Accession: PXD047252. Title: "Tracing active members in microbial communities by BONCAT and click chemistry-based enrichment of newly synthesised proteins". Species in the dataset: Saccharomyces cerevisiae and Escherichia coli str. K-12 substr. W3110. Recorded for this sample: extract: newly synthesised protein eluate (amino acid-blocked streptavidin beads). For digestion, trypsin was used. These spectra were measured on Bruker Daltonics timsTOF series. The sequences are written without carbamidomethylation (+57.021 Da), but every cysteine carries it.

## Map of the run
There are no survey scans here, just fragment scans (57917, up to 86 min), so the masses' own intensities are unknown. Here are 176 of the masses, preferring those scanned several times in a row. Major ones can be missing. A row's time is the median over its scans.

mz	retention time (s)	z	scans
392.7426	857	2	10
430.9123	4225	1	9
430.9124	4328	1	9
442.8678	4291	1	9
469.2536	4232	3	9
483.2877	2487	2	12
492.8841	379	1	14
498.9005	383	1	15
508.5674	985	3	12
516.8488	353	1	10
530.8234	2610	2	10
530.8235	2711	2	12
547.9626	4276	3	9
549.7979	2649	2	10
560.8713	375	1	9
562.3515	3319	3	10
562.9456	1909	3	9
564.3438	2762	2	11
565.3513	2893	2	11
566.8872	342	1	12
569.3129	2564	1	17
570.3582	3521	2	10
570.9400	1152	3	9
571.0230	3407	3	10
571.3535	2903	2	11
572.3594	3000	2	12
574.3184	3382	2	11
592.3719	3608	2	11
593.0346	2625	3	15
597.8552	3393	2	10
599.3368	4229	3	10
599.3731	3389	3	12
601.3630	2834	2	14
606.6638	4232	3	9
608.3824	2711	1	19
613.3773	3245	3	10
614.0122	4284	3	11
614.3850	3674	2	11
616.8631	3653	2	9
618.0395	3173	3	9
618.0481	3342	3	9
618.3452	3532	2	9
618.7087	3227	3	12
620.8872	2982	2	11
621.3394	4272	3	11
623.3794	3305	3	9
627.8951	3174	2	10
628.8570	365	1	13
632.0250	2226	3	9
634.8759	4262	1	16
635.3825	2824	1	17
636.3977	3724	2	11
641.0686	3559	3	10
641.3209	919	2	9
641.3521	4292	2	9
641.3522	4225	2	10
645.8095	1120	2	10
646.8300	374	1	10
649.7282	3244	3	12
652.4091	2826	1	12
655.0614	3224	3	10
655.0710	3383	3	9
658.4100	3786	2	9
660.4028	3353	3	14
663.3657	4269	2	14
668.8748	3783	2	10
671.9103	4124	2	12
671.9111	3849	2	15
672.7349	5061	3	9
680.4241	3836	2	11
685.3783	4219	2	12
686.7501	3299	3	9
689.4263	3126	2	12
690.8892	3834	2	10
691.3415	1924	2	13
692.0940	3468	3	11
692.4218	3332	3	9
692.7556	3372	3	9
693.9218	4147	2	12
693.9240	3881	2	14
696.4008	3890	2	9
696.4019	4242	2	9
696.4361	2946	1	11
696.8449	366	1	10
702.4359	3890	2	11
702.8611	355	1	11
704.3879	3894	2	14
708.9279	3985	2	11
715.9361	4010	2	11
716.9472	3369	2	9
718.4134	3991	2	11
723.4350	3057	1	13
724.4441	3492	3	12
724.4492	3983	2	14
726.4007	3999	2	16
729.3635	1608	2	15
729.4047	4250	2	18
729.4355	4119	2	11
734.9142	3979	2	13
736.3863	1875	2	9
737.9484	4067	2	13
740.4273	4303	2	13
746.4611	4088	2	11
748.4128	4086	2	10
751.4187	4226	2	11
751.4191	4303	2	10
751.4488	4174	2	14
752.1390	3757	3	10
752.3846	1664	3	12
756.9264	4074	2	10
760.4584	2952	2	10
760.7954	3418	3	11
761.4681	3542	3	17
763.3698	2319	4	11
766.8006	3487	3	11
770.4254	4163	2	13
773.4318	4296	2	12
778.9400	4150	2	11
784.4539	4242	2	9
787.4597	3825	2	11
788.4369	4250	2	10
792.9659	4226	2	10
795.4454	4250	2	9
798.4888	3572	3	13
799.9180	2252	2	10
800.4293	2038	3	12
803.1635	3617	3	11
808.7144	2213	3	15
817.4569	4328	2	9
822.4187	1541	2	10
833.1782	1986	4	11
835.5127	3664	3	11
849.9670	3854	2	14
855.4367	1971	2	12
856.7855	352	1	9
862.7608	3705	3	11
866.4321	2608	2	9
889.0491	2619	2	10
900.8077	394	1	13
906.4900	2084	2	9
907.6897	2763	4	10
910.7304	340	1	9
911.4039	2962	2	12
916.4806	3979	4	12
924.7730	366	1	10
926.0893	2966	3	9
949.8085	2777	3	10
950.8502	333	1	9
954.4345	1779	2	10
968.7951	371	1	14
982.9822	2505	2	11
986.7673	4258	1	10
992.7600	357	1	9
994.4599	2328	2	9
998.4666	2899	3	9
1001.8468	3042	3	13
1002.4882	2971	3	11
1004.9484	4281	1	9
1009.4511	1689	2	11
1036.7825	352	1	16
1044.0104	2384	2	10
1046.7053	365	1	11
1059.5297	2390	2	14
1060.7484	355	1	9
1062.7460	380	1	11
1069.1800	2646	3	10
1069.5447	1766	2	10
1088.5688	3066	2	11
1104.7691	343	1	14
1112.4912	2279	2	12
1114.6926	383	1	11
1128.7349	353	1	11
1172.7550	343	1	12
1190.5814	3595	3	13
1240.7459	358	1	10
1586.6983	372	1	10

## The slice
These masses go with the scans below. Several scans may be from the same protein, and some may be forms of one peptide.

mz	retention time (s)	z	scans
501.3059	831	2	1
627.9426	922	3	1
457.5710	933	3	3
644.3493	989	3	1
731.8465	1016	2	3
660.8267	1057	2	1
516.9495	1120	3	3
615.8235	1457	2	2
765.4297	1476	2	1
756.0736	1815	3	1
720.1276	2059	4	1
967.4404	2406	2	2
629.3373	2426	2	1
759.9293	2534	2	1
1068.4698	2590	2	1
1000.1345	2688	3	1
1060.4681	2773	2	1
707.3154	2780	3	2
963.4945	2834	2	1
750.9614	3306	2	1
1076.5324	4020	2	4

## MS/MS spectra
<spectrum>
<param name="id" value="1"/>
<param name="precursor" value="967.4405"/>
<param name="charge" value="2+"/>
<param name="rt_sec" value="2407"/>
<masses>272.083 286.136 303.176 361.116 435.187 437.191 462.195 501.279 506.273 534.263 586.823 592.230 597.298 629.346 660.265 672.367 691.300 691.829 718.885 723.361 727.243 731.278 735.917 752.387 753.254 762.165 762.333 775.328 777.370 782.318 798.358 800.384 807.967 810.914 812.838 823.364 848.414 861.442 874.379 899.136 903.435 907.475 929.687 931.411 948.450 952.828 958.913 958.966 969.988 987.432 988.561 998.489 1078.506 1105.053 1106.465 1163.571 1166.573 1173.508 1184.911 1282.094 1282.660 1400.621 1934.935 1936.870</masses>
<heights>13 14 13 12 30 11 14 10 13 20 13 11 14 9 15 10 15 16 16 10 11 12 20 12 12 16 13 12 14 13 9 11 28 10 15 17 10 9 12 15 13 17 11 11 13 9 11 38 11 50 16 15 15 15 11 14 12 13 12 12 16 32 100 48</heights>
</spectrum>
Annotated peaks: 303.176 [y3] | 987.432 [y9] | 1400.621 [y13] | 435.187 [b4]
Peptide call: FTDAVIDNAFEGGYMAGR - 0.60
Protein: HTH-type transcriptional repressor PurR (purR, P0ACP8), if the peptide is right

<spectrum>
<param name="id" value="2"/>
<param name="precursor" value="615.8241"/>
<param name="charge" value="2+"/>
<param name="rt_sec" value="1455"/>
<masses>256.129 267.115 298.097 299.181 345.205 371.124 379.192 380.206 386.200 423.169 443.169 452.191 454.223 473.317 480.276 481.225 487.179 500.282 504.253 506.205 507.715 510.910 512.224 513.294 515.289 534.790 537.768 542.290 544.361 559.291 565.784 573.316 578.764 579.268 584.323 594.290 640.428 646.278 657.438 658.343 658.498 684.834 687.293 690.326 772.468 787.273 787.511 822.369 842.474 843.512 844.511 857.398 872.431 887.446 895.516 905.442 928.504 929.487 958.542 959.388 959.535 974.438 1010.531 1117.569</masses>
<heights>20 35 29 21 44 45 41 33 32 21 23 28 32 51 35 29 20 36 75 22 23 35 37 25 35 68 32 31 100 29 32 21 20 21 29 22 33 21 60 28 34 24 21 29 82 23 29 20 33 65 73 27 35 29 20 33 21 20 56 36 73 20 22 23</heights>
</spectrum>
Annotated peaks: 473.317 [y4] | 544.361 [y5] | 657.438 [y6] | 772.468 [y7] | 843.512 [y8] | 958.542 [y9] | 687.293 [b7] | 534.790 [y10-H2O++] | 371.124 [b4-NH3]
Peptide call: SGQDADLAGIKR - 0.99
Protein: D-xylose-binding periplasmic protein (xylF, P37387)

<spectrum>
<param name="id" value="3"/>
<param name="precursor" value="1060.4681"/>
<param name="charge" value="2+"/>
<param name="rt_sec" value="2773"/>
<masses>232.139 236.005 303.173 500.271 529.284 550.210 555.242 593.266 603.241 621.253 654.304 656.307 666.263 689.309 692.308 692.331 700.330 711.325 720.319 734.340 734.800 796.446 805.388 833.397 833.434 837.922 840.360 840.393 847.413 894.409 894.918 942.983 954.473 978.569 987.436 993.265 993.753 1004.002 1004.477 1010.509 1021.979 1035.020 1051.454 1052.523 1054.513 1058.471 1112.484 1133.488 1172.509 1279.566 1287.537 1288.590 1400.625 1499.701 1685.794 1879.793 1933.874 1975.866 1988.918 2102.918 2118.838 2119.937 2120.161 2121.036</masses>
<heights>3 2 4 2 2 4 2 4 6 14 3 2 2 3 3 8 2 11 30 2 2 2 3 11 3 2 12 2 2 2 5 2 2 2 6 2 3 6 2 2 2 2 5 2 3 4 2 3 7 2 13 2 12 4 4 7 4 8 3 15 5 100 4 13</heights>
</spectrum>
Annotated peaks: 232.139 [y2] | 303.173 [y3] | 654.304 [y6] | 711.325 [y7] | 840.360 [y8] | 987.436 [y9] | 1058.471 [y10] | 1172.509 [y11] | 1287.537 [y12] | 1400.625 [y13] | 1499.701 [y14] | 1933.874 [y18] | 550.210 [b5] | 621.253 [b6] | 720.319 [b7] | 833.397 [b8] | 692.308 [y13-NH3++] | 603.241 [b6-H2O] | 1051.454 [p-H2O++] | 2119.937 [p]
Peptide call: ADFTDAVIDNAFEGGYMAGR - 0.99
Protein: HTH-type transcriptional repressor PurR (purR, P0ACP8)

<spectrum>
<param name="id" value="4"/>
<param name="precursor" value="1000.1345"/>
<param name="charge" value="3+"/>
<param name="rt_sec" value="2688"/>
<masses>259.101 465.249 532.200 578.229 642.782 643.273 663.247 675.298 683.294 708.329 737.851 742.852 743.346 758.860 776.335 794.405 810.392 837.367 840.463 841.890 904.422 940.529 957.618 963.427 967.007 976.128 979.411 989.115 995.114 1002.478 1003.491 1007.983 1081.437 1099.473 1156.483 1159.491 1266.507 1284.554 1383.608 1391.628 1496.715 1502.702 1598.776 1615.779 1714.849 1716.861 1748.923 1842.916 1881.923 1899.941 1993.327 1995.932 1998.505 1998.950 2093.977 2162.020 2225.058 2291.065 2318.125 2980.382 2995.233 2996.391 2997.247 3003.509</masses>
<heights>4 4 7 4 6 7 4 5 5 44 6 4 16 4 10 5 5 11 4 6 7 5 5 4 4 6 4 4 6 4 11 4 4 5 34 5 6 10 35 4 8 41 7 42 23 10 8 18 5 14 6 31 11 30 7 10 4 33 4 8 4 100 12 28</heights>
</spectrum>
Annotated peaks: 708.329 [y6] | 837.367 [y7] | 1099.473 [y9] | 1156.483 [y10] | 1284.554 [y11] | 642.782 [y11++] | 1383.608 [y12] | 1496.715 [y13] | 841.890 [y14++] | 1995.932 [y17] | 532.200 [b5] | 663.247 [b6] | 776.335 [b7] | 904.422 [b8] | 1003.491 [b9] | 1502.702 [b13] | 1615.779 [b14] | 1714.849 [b15] | 1842.916 [b16] | 1899.941 [b17] | 1007.983 [b18++] | 2162.020 [b19] | 2291.065 [b20] | 683.294 [y12-H2O++] | 2318.125 [y20-H2O] | 742.852 [b13-H2O++] | 743.346 [b13-NH3++] | 1598.776 [b14-NH3] | 1881.923 [b17-H2O]
Peptide call: AMEEAMIKVPESWIVQGDFEPESGYR - 0.99
Protein: HTH-type transcriptional repressor PurR (purR, P0ACP8)

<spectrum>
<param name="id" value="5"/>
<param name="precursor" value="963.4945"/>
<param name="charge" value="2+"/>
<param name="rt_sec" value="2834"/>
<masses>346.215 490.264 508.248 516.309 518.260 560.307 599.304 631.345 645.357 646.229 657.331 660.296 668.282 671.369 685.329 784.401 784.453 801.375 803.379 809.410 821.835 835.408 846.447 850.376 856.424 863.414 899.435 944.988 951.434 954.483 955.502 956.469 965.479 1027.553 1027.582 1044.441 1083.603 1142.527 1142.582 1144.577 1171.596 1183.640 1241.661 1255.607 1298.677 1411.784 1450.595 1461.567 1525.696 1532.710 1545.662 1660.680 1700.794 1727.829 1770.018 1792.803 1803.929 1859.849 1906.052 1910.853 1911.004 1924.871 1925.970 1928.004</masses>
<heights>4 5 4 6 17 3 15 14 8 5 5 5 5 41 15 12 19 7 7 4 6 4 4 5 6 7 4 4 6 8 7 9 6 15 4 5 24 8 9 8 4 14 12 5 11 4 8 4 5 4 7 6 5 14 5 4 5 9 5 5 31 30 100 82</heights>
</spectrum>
Annotated peaks: 671.369 [y6] | 784.453 [y7] | 1027.553 [y9] | 1142.582 [y10] | 1241.661 [y11] | 1727.829 [y15] | 685.329 [b6] | 784.401 [b7] | 899.435 [b8] | 1142.527 [b10] | 1255.607 [b11] | 657.331 [a6] | 954.483 [p-H2O++] | 1925.970 [p]
Peptide call: VVGDQWVDGWLPENALK - 0.90
Protein: D-xylose-binding periplasmic protein (xylF, P37387)

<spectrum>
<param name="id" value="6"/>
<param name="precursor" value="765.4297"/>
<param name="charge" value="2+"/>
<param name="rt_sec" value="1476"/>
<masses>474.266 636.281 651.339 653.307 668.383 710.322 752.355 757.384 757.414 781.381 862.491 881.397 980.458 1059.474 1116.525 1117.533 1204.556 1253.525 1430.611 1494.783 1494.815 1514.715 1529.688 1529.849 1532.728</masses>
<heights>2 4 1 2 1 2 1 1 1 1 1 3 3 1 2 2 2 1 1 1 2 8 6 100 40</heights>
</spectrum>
Annotated peaks: 668.383 [y6] | 862.491 [b8] | 651.339 [y6-NH3] | 1529.849 [p]
Peptide call: GHREIGVIPGPLER - 0.60
Protein: HTH-type transcriptional repressor PurR (purR, P0ACP8), if the peptide is right

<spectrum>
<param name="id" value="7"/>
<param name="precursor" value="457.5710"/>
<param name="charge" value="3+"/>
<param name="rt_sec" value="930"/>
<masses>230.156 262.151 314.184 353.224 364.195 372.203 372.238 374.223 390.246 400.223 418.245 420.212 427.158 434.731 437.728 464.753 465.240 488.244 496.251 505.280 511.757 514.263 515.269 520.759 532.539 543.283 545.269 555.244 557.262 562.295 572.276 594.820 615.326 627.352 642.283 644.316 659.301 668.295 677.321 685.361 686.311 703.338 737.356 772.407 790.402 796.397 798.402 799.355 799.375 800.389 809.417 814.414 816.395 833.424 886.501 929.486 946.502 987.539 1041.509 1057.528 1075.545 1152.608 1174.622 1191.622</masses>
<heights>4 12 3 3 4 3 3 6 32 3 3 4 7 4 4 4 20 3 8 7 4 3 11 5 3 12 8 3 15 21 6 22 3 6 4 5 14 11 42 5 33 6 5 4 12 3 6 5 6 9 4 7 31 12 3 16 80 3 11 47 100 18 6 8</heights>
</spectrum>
Annotated peaks: none
Peptide call: no peptide assigned

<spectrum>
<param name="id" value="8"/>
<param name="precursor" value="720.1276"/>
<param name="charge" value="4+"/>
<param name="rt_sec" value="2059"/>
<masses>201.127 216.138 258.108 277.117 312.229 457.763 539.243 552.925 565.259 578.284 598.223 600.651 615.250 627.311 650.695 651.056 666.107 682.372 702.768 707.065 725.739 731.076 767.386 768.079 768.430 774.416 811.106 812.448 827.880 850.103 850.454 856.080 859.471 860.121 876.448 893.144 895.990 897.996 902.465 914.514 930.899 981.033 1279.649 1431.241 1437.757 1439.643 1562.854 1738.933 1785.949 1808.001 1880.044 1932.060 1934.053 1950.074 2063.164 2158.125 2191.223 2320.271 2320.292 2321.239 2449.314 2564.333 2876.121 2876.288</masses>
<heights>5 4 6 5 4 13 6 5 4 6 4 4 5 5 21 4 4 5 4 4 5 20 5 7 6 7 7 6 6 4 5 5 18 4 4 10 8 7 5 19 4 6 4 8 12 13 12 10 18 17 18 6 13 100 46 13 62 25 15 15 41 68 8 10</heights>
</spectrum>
Annotated peaks: 914.514 [y8] | 457.763 [y8++] | 1808.001 [y16] | 1950.074 [y18] | 650.695 [y18+++] | 2063.164 [y19] | 2191.223 [y20] | 731.076 [y20+++] | 2320.271 [y21] | 2449.314 [y22] | 2564.333 [y23] | 893.144 [y24+++] | 895.990 [y16-NH3++] | 1932.060 [y18-H2O] | 258.108 [EQ internal]
Peptide call: AEIDEEQLAAAPVIIREDREAQLAAR - 0.90
Protein: Arginine--tRNA ligase (argS, Q8XCH2)

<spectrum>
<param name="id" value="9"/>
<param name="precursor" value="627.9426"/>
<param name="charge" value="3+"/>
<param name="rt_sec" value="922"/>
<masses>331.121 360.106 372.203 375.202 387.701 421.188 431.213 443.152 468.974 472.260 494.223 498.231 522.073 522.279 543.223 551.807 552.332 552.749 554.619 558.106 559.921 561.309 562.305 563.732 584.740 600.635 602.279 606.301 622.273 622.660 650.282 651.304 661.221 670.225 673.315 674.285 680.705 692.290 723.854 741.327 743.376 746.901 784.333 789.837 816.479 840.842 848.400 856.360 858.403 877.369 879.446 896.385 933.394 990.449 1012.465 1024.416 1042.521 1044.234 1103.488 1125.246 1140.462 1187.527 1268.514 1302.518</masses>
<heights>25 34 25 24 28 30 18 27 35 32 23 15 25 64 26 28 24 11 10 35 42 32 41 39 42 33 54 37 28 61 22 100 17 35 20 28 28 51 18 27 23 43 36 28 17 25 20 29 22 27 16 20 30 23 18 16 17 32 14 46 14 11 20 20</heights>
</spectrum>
Annotated peaks: 375.202 [y3] | 651.304 [y5] | 1024.416 [y8] | 1302.518 [y10] | 784.333 [y12++] | 848.400 [y13++] | 743.376 [b6] | 372.203 [b6++] | 858.403 [b7] | 494.223 [b8++] | 789.837 [b13++] | 877.369 [y7-H2O] | 562.305 [b5-H2O] | 421.188 [b7-NH3++] | 543.223 [b9-NH3++] | 622.273 [p-NH3+++]
Peptide call: DAKKHYDEDEEFAER - 0.99
Protein: Arginine--tRNA ligase (argS, Q8XCH2)

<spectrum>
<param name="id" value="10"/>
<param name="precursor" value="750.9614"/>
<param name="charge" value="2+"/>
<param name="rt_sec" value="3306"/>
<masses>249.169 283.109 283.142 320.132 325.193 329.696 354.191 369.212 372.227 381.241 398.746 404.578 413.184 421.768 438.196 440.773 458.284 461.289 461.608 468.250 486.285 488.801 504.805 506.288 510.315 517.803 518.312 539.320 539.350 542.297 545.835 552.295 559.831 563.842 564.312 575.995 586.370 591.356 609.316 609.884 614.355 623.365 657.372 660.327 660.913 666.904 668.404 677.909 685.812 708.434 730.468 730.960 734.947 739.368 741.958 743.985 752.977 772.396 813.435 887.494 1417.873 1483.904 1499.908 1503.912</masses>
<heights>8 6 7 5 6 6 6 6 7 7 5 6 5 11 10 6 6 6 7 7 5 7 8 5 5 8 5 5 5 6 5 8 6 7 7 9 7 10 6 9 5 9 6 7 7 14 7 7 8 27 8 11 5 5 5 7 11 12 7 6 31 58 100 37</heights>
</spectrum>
Annotated peaks: none
Peptide call: no reliable match

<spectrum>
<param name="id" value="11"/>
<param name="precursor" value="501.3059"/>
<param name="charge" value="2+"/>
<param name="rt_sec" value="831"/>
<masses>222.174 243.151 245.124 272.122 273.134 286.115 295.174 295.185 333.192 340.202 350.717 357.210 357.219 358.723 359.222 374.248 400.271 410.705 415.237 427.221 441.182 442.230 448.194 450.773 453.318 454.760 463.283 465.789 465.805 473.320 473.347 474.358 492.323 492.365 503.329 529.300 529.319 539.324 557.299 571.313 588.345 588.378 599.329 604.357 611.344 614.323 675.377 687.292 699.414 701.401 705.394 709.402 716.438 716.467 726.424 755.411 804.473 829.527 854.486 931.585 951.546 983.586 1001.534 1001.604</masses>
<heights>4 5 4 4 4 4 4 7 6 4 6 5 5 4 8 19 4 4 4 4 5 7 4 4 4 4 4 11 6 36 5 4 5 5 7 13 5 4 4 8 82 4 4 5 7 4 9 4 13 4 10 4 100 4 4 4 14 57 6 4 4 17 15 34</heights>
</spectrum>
Annotated peaks: 374.248 [y3] | 473.320 [y4] | 588.345 [y5] | 716.438 [y6] | 358.723 [y6++] | 829.527 [y7] | 465.789 [y8++] | 529.300 [b5] | 699.414 [b7] | 357.219 [y3-NH3] | 571.313 [y5-NH3] | 611.344 [b6-NH3] | 1001.604 [p] | 357.210 [IKD internal]
Peptide call: ATIKDVAKR - 0.99
Protein: HTH-type transcriptional repressor PurR (purR, P0ACP8)

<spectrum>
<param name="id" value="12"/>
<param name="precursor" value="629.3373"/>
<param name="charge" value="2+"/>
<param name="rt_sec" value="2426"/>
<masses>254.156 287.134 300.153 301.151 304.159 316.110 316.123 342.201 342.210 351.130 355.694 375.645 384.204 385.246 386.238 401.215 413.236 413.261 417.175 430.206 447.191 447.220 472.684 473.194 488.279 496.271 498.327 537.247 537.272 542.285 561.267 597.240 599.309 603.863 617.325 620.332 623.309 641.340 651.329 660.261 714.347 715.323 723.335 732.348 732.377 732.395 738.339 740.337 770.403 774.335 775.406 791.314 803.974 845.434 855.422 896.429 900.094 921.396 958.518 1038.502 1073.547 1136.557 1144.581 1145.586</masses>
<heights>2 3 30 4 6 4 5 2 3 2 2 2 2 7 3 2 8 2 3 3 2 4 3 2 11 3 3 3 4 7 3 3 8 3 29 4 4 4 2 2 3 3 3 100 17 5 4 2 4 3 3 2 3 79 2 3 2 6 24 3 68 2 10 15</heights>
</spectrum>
Annotated peaks: 304.159 [y2] | 488.279 [y4] | 617.325 [y5] | 732.348 [y6] | 845.434 [y7] | 958.518 [y8] | 1073.547 [y9] | 537.272 [y9++] | 1144.581 [y10] | 300.153 [b3] | 413.236 [b4] | 641.340 [b6] | 770.403 [b7] | 287.134 [y2-NH3] | 599.309 [y5-H2O] | 714.347 [y6-H2O] | 715.323 [y6-NH3] | 620.332 [p-H2O++] | 316.110 [DEA internal] | 342.201 [DLL internal]
Peptide call: LADLLDEALER - 0.99
Protein: Arginine--tRNA ligase (argS, Q8XCH2)

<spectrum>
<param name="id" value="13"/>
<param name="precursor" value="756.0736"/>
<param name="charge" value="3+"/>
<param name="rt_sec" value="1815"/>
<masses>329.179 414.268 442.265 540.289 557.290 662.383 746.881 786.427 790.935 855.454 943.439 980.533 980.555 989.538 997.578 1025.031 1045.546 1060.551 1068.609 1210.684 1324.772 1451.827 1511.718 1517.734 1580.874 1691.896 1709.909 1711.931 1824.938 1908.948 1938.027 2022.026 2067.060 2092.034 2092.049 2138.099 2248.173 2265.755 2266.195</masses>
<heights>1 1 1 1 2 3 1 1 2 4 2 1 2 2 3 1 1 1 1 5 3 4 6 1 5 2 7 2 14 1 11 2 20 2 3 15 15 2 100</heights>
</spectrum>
Annotated peaks: 997.578 [y8] | 1068.609 [y9] | 1210.684 [y11] | 662.383 [y12++] | 1451.827 [y13] | 1580.874 [y14] | 790.935 [y14++] | 1709.909 [y15] | 855.454 [y15++] | 1824.938 [y16] | 1938.027 [y17] | 2067.060 [y18] | 2138.099 [y19] | 329.179 [b3] | 442.265 [b4] | 557.290 [b5] | 943.439 [b8] | 1691.896 [b16] | 2092.049 [b19] | 980.555 [y8-NH3] | 1025.031 [y18-H2O++] | 1060.551 [y19-H2O++] | 980.533 [b18-NH3++] | 414.268 [a4] | 2266.195 [p]
Peptide call: KAEIDEEQLAAAPVIIREDR - 0.99
Protein: Arginine--tRNA ligase (argS, Q8XCH2)

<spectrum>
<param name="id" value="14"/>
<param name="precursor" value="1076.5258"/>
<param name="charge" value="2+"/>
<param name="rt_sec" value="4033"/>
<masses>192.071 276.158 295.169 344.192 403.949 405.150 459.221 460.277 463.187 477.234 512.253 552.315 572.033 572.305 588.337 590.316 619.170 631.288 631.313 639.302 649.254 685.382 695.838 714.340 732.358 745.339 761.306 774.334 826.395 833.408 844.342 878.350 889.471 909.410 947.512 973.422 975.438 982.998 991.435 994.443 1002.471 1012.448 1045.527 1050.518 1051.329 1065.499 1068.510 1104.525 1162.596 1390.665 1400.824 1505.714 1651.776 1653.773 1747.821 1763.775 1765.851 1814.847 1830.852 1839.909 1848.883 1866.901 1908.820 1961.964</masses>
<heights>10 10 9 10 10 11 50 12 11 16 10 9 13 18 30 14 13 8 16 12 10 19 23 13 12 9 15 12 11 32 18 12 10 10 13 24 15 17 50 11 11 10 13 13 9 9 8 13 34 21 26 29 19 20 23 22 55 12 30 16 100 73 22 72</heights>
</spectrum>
Annotated peaks: none
Peptide call: unassigned

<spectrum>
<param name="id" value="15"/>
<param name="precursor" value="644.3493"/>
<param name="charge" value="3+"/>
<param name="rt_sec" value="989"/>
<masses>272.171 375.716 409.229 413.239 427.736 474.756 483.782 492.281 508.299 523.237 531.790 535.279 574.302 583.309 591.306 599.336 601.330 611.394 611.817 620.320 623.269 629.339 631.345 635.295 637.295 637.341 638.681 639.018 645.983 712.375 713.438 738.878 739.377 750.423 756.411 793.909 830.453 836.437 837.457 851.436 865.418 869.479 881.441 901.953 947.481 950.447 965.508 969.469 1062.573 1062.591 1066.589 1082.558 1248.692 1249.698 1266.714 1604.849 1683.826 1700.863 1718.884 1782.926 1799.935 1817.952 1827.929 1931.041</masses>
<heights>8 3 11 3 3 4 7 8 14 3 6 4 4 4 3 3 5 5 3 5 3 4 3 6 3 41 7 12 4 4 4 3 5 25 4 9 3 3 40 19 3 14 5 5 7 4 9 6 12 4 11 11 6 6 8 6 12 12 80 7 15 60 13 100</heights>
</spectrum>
Annotated peaks: 272.171 [y2] | 409.229 [y3] | 508.299 [y4] | 637.341 [y5] | 750.423 [y6] | 375.716 [y6++] | 837.457 [y7] | 965.508 [y8] | 1062.573 [y9] | 531.790 [y9++] | 738.878 [y12++] | 1604.849 [y13] | 1718.884 [y14] | 1817.952 [y15] | 611.394 [b5] | 869.479 [b7] | 591.306 [b10++] | 712.375 [b12++] | 830.453 [b14++] | 620.320 [y5-NH3] | 793.909 [y13-H2O++] | 1700.863 [y14-H2O] | 851.436 [y14-NH3++] | 1799.935 [y15-H2O] | 638.681 [p-NH3+++] | 1931.041 [p] | 639.018 [p-NH3+++ 13C] | 739.377 [y12++ 13C]
Peptide call: IVNKREEPQSIEVHPR - 0.99
Protein: HTH-type transcriptional repressor PurR (purR, P0ACP8)

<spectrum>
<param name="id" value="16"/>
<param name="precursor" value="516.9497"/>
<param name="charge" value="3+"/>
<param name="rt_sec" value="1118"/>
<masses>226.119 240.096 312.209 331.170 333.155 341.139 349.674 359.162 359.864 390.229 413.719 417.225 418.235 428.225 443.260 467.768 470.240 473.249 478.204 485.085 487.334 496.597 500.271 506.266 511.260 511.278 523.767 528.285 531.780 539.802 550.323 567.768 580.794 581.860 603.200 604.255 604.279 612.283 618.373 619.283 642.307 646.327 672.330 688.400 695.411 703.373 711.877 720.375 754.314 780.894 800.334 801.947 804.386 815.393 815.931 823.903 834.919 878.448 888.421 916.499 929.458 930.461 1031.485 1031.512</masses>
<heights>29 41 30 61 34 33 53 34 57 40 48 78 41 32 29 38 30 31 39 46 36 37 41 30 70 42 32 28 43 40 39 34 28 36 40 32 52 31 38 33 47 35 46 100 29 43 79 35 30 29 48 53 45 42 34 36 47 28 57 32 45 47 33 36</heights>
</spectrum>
Annotated peaks: none
Peptide call: no peptide assigned

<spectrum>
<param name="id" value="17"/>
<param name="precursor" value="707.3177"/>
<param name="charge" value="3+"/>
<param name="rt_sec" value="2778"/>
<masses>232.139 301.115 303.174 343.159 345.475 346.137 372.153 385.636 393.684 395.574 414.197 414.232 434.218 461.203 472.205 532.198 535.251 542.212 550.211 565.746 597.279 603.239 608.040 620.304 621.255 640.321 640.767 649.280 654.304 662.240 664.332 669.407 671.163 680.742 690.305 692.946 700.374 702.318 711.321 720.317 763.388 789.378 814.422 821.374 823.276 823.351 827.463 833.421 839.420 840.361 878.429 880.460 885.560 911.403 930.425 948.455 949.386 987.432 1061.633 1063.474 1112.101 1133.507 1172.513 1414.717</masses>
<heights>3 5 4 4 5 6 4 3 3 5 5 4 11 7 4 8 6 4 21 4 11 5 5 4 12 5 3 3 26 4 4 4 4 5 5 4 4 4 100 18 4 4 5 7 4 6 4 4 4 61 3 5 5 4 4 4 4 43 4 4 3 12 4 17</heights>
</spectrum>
Same neutral mass as scan 3, in a different charge state and at about the same time. Shared peaks include that scan's b7, y2, y3, y6, y7, y8, y9 and y11.
Annotated peaks: 232.139 [y2] | 303.174 [y3] | 434.218 [y4] | 597.279 [y5] | 654.304 [y6] | 711.321 [y7] | 840.361 [y8] | 987.432 [y9] | 1172.513 [y11] | 550.211 [b5] | 621.255 [b6] | 720.317 [b7] | 1133.507 [b11] | 823.351 [y8-NH3] | 532.198 [b5-H2O] | 603.239 [b6-H2O] | 702.318 [b7-H2O] | 930.425 [b9-H2O] | 301.115 [DNA internal] | 343.159 [IDN internal] | 414.197 [IDNA internal]
Peptide call: ADFTDAVIDNAFEGGYMAGR - 0.99
Protein: HTH-type transcriptional repressor PurR (purR, P0ACP8)

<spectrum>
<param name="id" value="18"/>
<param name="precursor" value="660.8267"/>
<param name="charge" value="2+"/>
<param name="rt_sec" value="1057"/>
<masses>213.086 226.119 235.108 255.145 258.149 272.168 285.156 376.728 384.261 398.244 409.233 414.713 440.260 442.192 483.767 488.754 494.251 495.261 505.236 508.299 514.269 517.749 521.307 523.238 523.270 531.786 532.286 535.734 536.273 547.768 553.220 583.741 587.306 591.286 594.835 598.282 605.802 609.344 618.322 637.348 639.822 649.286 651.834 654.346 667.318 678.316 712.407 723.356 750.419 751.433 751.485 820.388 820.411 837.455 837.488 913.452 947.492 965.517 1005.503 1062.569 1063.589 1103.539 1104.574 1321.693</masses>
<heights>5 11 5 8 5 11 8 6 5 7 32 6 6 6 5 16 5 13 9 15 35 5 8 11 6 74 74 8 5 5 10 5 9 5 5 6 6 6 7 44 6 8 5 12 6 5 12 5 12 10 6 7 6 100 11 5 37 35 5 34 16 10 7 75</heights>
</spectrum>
Relative to scan 15, the neutral mass is about 610.39 Da lighter. Recurring here: that scan's y3, y4, y5, y6, y7, y8, y9 and y9++.
Annotated peaks: 272.168 [y2] | 409.233 [y3] | 508.299 [y4] | 637.348 [y5] | 750.419 [y6] | 837.455 [y7] | 965.517 [y8] | 1062.569 [y9] | 531.786 [y9++] | 255.145 [y2-NH3] | 947.492 [y8-H2O] | 523.270 [y9-NH3++] | 587.306 [y10-H2O++] | 553.220 [b5-H2O] | 651.834 [p-H2O++] | 226.119 [PQ internal] | 442.192 [EPQS internal] | 654.346 [PQSIEV internal] | 532.286 [y9++ 13C]
Peptide call: EEPQSIEVHPR - 0.99
Protein: HTH-type transcriptional repressor PurR (purR, P0ACP8)

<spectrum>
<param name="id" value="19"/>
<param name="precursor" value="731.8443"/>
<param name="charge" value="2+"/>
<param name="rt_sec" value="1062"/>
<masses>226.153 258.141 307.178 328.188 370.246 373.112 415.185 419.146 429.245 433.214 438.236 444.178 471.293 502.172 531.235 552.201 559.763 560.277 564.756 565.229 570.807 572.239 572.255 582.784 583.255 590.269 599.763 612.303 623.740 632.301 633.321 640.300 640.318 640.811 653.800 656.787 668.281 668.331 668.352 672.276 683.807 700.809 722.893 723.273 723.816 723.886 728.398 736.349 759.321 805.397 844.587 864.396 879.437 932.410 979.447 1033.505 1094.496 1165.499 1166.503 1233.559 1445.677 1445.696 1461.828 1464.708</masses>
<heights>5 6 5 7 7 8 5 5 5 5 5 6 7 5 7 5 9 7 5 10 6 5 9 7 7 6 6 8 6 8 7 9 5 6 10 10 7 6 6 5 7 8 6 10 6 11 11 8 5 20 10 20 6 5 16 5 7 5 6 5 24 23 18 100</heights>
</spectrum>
Annotated peaks: 668.331 [y5] | 805.397 [y6] | 979.447 [y8] | 1165.499 [y10] | 583.255 [y10++] | 932.410 [b9] | 640.300 [b7-H2O] | 1166.503 [y10 13C]
Peptide call: PSLGESSHHVCPR - 0.75
Protein: Ribonuclease E (rne, P21513), if the peptide is right

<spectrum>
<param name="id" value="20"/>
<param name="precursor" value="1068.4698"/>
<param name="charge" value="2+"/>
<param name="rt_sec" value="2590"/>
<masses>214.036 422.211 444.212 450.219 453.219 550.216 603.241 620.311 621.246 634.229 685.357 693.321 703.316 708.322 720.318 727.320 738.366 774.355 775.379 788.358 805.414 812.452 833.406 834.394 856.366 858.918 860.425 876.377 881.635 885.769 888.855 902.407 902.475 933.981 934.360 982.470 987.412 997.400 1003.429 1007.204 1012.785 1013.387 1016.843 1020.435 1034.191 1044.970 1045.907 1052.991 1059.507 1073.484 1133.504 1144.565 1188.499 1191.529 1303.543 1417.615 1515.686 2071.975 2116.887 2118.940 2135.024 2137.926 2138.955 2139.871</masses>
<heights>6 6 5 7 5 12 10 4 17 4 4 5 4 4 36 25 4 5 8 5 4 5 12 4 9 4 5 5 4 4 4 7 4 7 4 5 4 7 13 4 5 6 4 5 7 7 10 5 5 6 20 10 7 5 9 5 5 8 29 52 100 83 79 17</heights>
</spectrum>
Against scan 17, this peptide measures about 15.99 Da heavier. Shared peaks include scan 17's b5, b6, b7 and b11. Moved by the same mass: scan 17's y4 to 450.219, y7 to 727.320, y8 to 856.366, y9 to 1003.429, y11 to 1188.499.
Annotated peaks: 450.219 [y4] | 727.320 [y7] | 856.366 [y8] | 1003.429 [y9] | 1188.499 [y11] | 1303.543 [y12] | 1515.686 [y14] | 550.216 [b5] | 621.246 [b6] | 720.318 [b7] | 833.406 [b8] | 1133.504 [b11] | 603.241 [b6-H2O] | 805.414 [a8]
Peptide call: ADFTDAVIDNAFEGGYM[Oxidation]AGR - 0.90
Protein: HTH-type transcriptional repressor PurR (purR, P0ACP8)

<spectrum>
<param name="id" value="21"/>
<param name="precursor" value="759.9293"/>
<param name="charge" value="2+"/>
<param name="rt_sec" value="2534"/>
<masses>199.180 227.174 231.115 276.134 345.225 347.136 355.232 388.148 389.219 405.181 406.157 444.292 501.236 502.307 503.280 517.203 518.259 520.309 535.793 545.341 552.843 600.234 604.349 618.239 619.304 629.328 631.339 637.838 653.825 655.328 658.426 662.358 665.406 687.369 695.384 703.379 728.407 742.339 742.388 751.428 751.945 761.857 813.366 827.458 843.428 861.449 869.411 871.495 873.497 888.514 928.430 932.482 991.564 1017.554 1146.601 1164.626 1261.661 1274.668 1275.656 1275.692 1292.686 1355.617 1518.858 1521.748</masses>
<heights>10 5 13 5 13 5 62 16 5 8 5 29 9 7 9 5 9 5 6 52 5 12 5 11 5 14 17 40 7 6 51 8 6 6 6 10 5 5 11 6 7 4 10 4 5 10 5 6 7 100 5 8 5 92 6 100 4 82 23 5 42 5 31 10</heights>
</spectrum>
Annotated peaks: 345.225 [y3] | 444.292 [y4] | 545.341 [y5] | 658.426 [y6] | 888.514 [y8] | 1017.554 [y9] | 1164.626 [y10] | 1292.686 [y11] | 703.379 [y12++] | 227.174 [b2] | 355.232 [b3] | 502.307 [b4] | 631.339 [b5] | 861.449 [b7] | 871.495 [y8-NH3] | 1146.601 [y10-H2O] | 1274.668 [y11-H2O] | 1275.656 [y11-NH3] | 637.838 [y11-H2O++] | 742.388 [b6-H2O] | 843.428 [b7-H2O] | 199.180 [a2] | 751.428 [p-NH3++] | 1518.858 [p] | 276.134 [QF internal] | 389.219 [LQF internal] | 518.259 [LQFE internal]
Peptide call: LLQFEETLTVVAR - 0.99
Protein: Arginine--tRNA ligase (argS, Q8XCH2)

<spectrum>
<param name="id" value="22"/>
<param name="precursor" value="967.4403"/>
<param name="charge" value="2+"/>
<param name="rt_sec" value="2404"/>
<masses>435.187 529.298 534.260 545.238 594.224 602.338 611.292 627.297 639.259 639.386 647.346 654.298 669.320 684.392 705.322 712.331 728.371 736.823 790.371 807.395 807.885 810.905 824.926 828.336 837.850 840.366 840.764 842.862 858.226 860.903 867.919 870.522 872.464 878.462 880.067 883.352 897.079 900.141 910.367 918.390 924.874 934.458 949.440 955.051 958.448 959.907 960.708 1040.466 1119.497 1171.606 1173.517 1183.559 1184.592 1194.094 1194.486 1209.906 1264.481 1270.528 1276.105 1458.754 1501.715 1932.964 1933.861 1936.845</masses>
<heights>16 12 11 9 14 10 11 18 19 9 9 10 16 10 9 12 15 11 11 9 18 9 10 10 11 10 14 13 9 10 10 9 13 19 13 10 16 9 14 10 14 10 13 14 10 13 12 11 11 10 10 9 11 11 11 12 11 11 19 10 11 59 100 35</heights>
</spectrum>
Compared with scan 3, the neutral mass is about 186.06 Da lighter. Recurring here: that scan's y6 and y8. Moved by the same mass: that scan's b6 to 435.187 (b4 here), b7 to 534.260 (b5 here), b8 to 647.346 (b6 here).
Annotated peaks: 654.298 [y6] | 840.366 [y8] | 435.187 [b4] | 534.260 [b5] | 647.346 [b6] | 1040.466 [y10-H2O] | 1270.528 [y12-NH3] | 958.448 [p-H2O++]
Peptide call: FTDAVIDNAFEGGYMAGR - 0.75
Protein: HTH-type transcriptional repressor PurR (purR, P0ACP8), if the peptide is right

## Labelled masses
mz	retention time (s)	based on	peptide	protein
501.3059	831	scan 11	ATIKDVAKR	purR
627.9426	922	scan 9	DAKKHYDEDEEFAER	argS
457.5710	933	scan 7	unknown	-
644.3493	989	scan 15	IVNKREEPQSIEVHPR	purR
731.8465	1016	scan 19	PSLGESSHHVCPR (uncertain)	rne, if the peptide is right
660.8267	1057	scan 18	EEPQSIEVHPR	purR
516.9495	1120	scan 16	unknown	-
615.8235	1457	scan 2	SGQDADLAGIKR	xylF
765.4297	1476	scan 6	GHREIGVIPGPLER (uncertain)	purR, if the peptide is right
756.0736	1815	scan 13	KAEIDEEQLAAAPVIIREDR	argS
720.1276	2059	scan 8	AEIDEEQLAAAPVIIREDREAQLAAR	argS
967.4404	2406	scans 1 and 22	FTDAVIDNAFEGGYMAGR (uncertain)	purR, if the peptide is right
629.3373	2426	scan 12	LADLLDEALER	argS
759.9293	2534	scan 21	LLQFEETLTVVAR	argS
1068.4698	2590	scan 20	ADFTDAVIDNAFEGGYM[Oxidation]AGR	purR
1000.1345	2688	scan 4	AMEEAMIKVPESWIVQGDFEPESGYR	purR
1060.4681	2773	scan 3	ADFTDAVIDNAFEGGYMAGR	purR
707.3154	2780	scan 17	ADFTDAVIDNAFEGGYMAGR	purR
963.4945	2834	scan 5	VVGDQWVDGWLPENALK	xylF
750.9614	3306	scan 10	unknown	-
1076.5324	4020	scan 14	unknown	-

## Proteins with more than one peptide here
- Scans 2 and 5: 2 peptides of D-xylose-binding periplasmic protein (xylF, P37387). These scans cover residues 183-199 and 242-253 of its 330 residues.
- Scans 3, 4, 11, 15, 17, 18 and 20: 5 peptides of HTH-type transcriptional repressor PurR (purR, P0ACP8). These scans cover residues 2-10, 152-171, 203-228 and 309-324 of its 341 residues. Scans 1, 6 and 22 may belong here too.
- Scans 8, 9, 12, 13 and 21: 5 peptides of Arginine--tRNA ligase (argS, Q8XCH2). These scans cover residues 195-209, 390-400 and 473-512 of its 577 residues.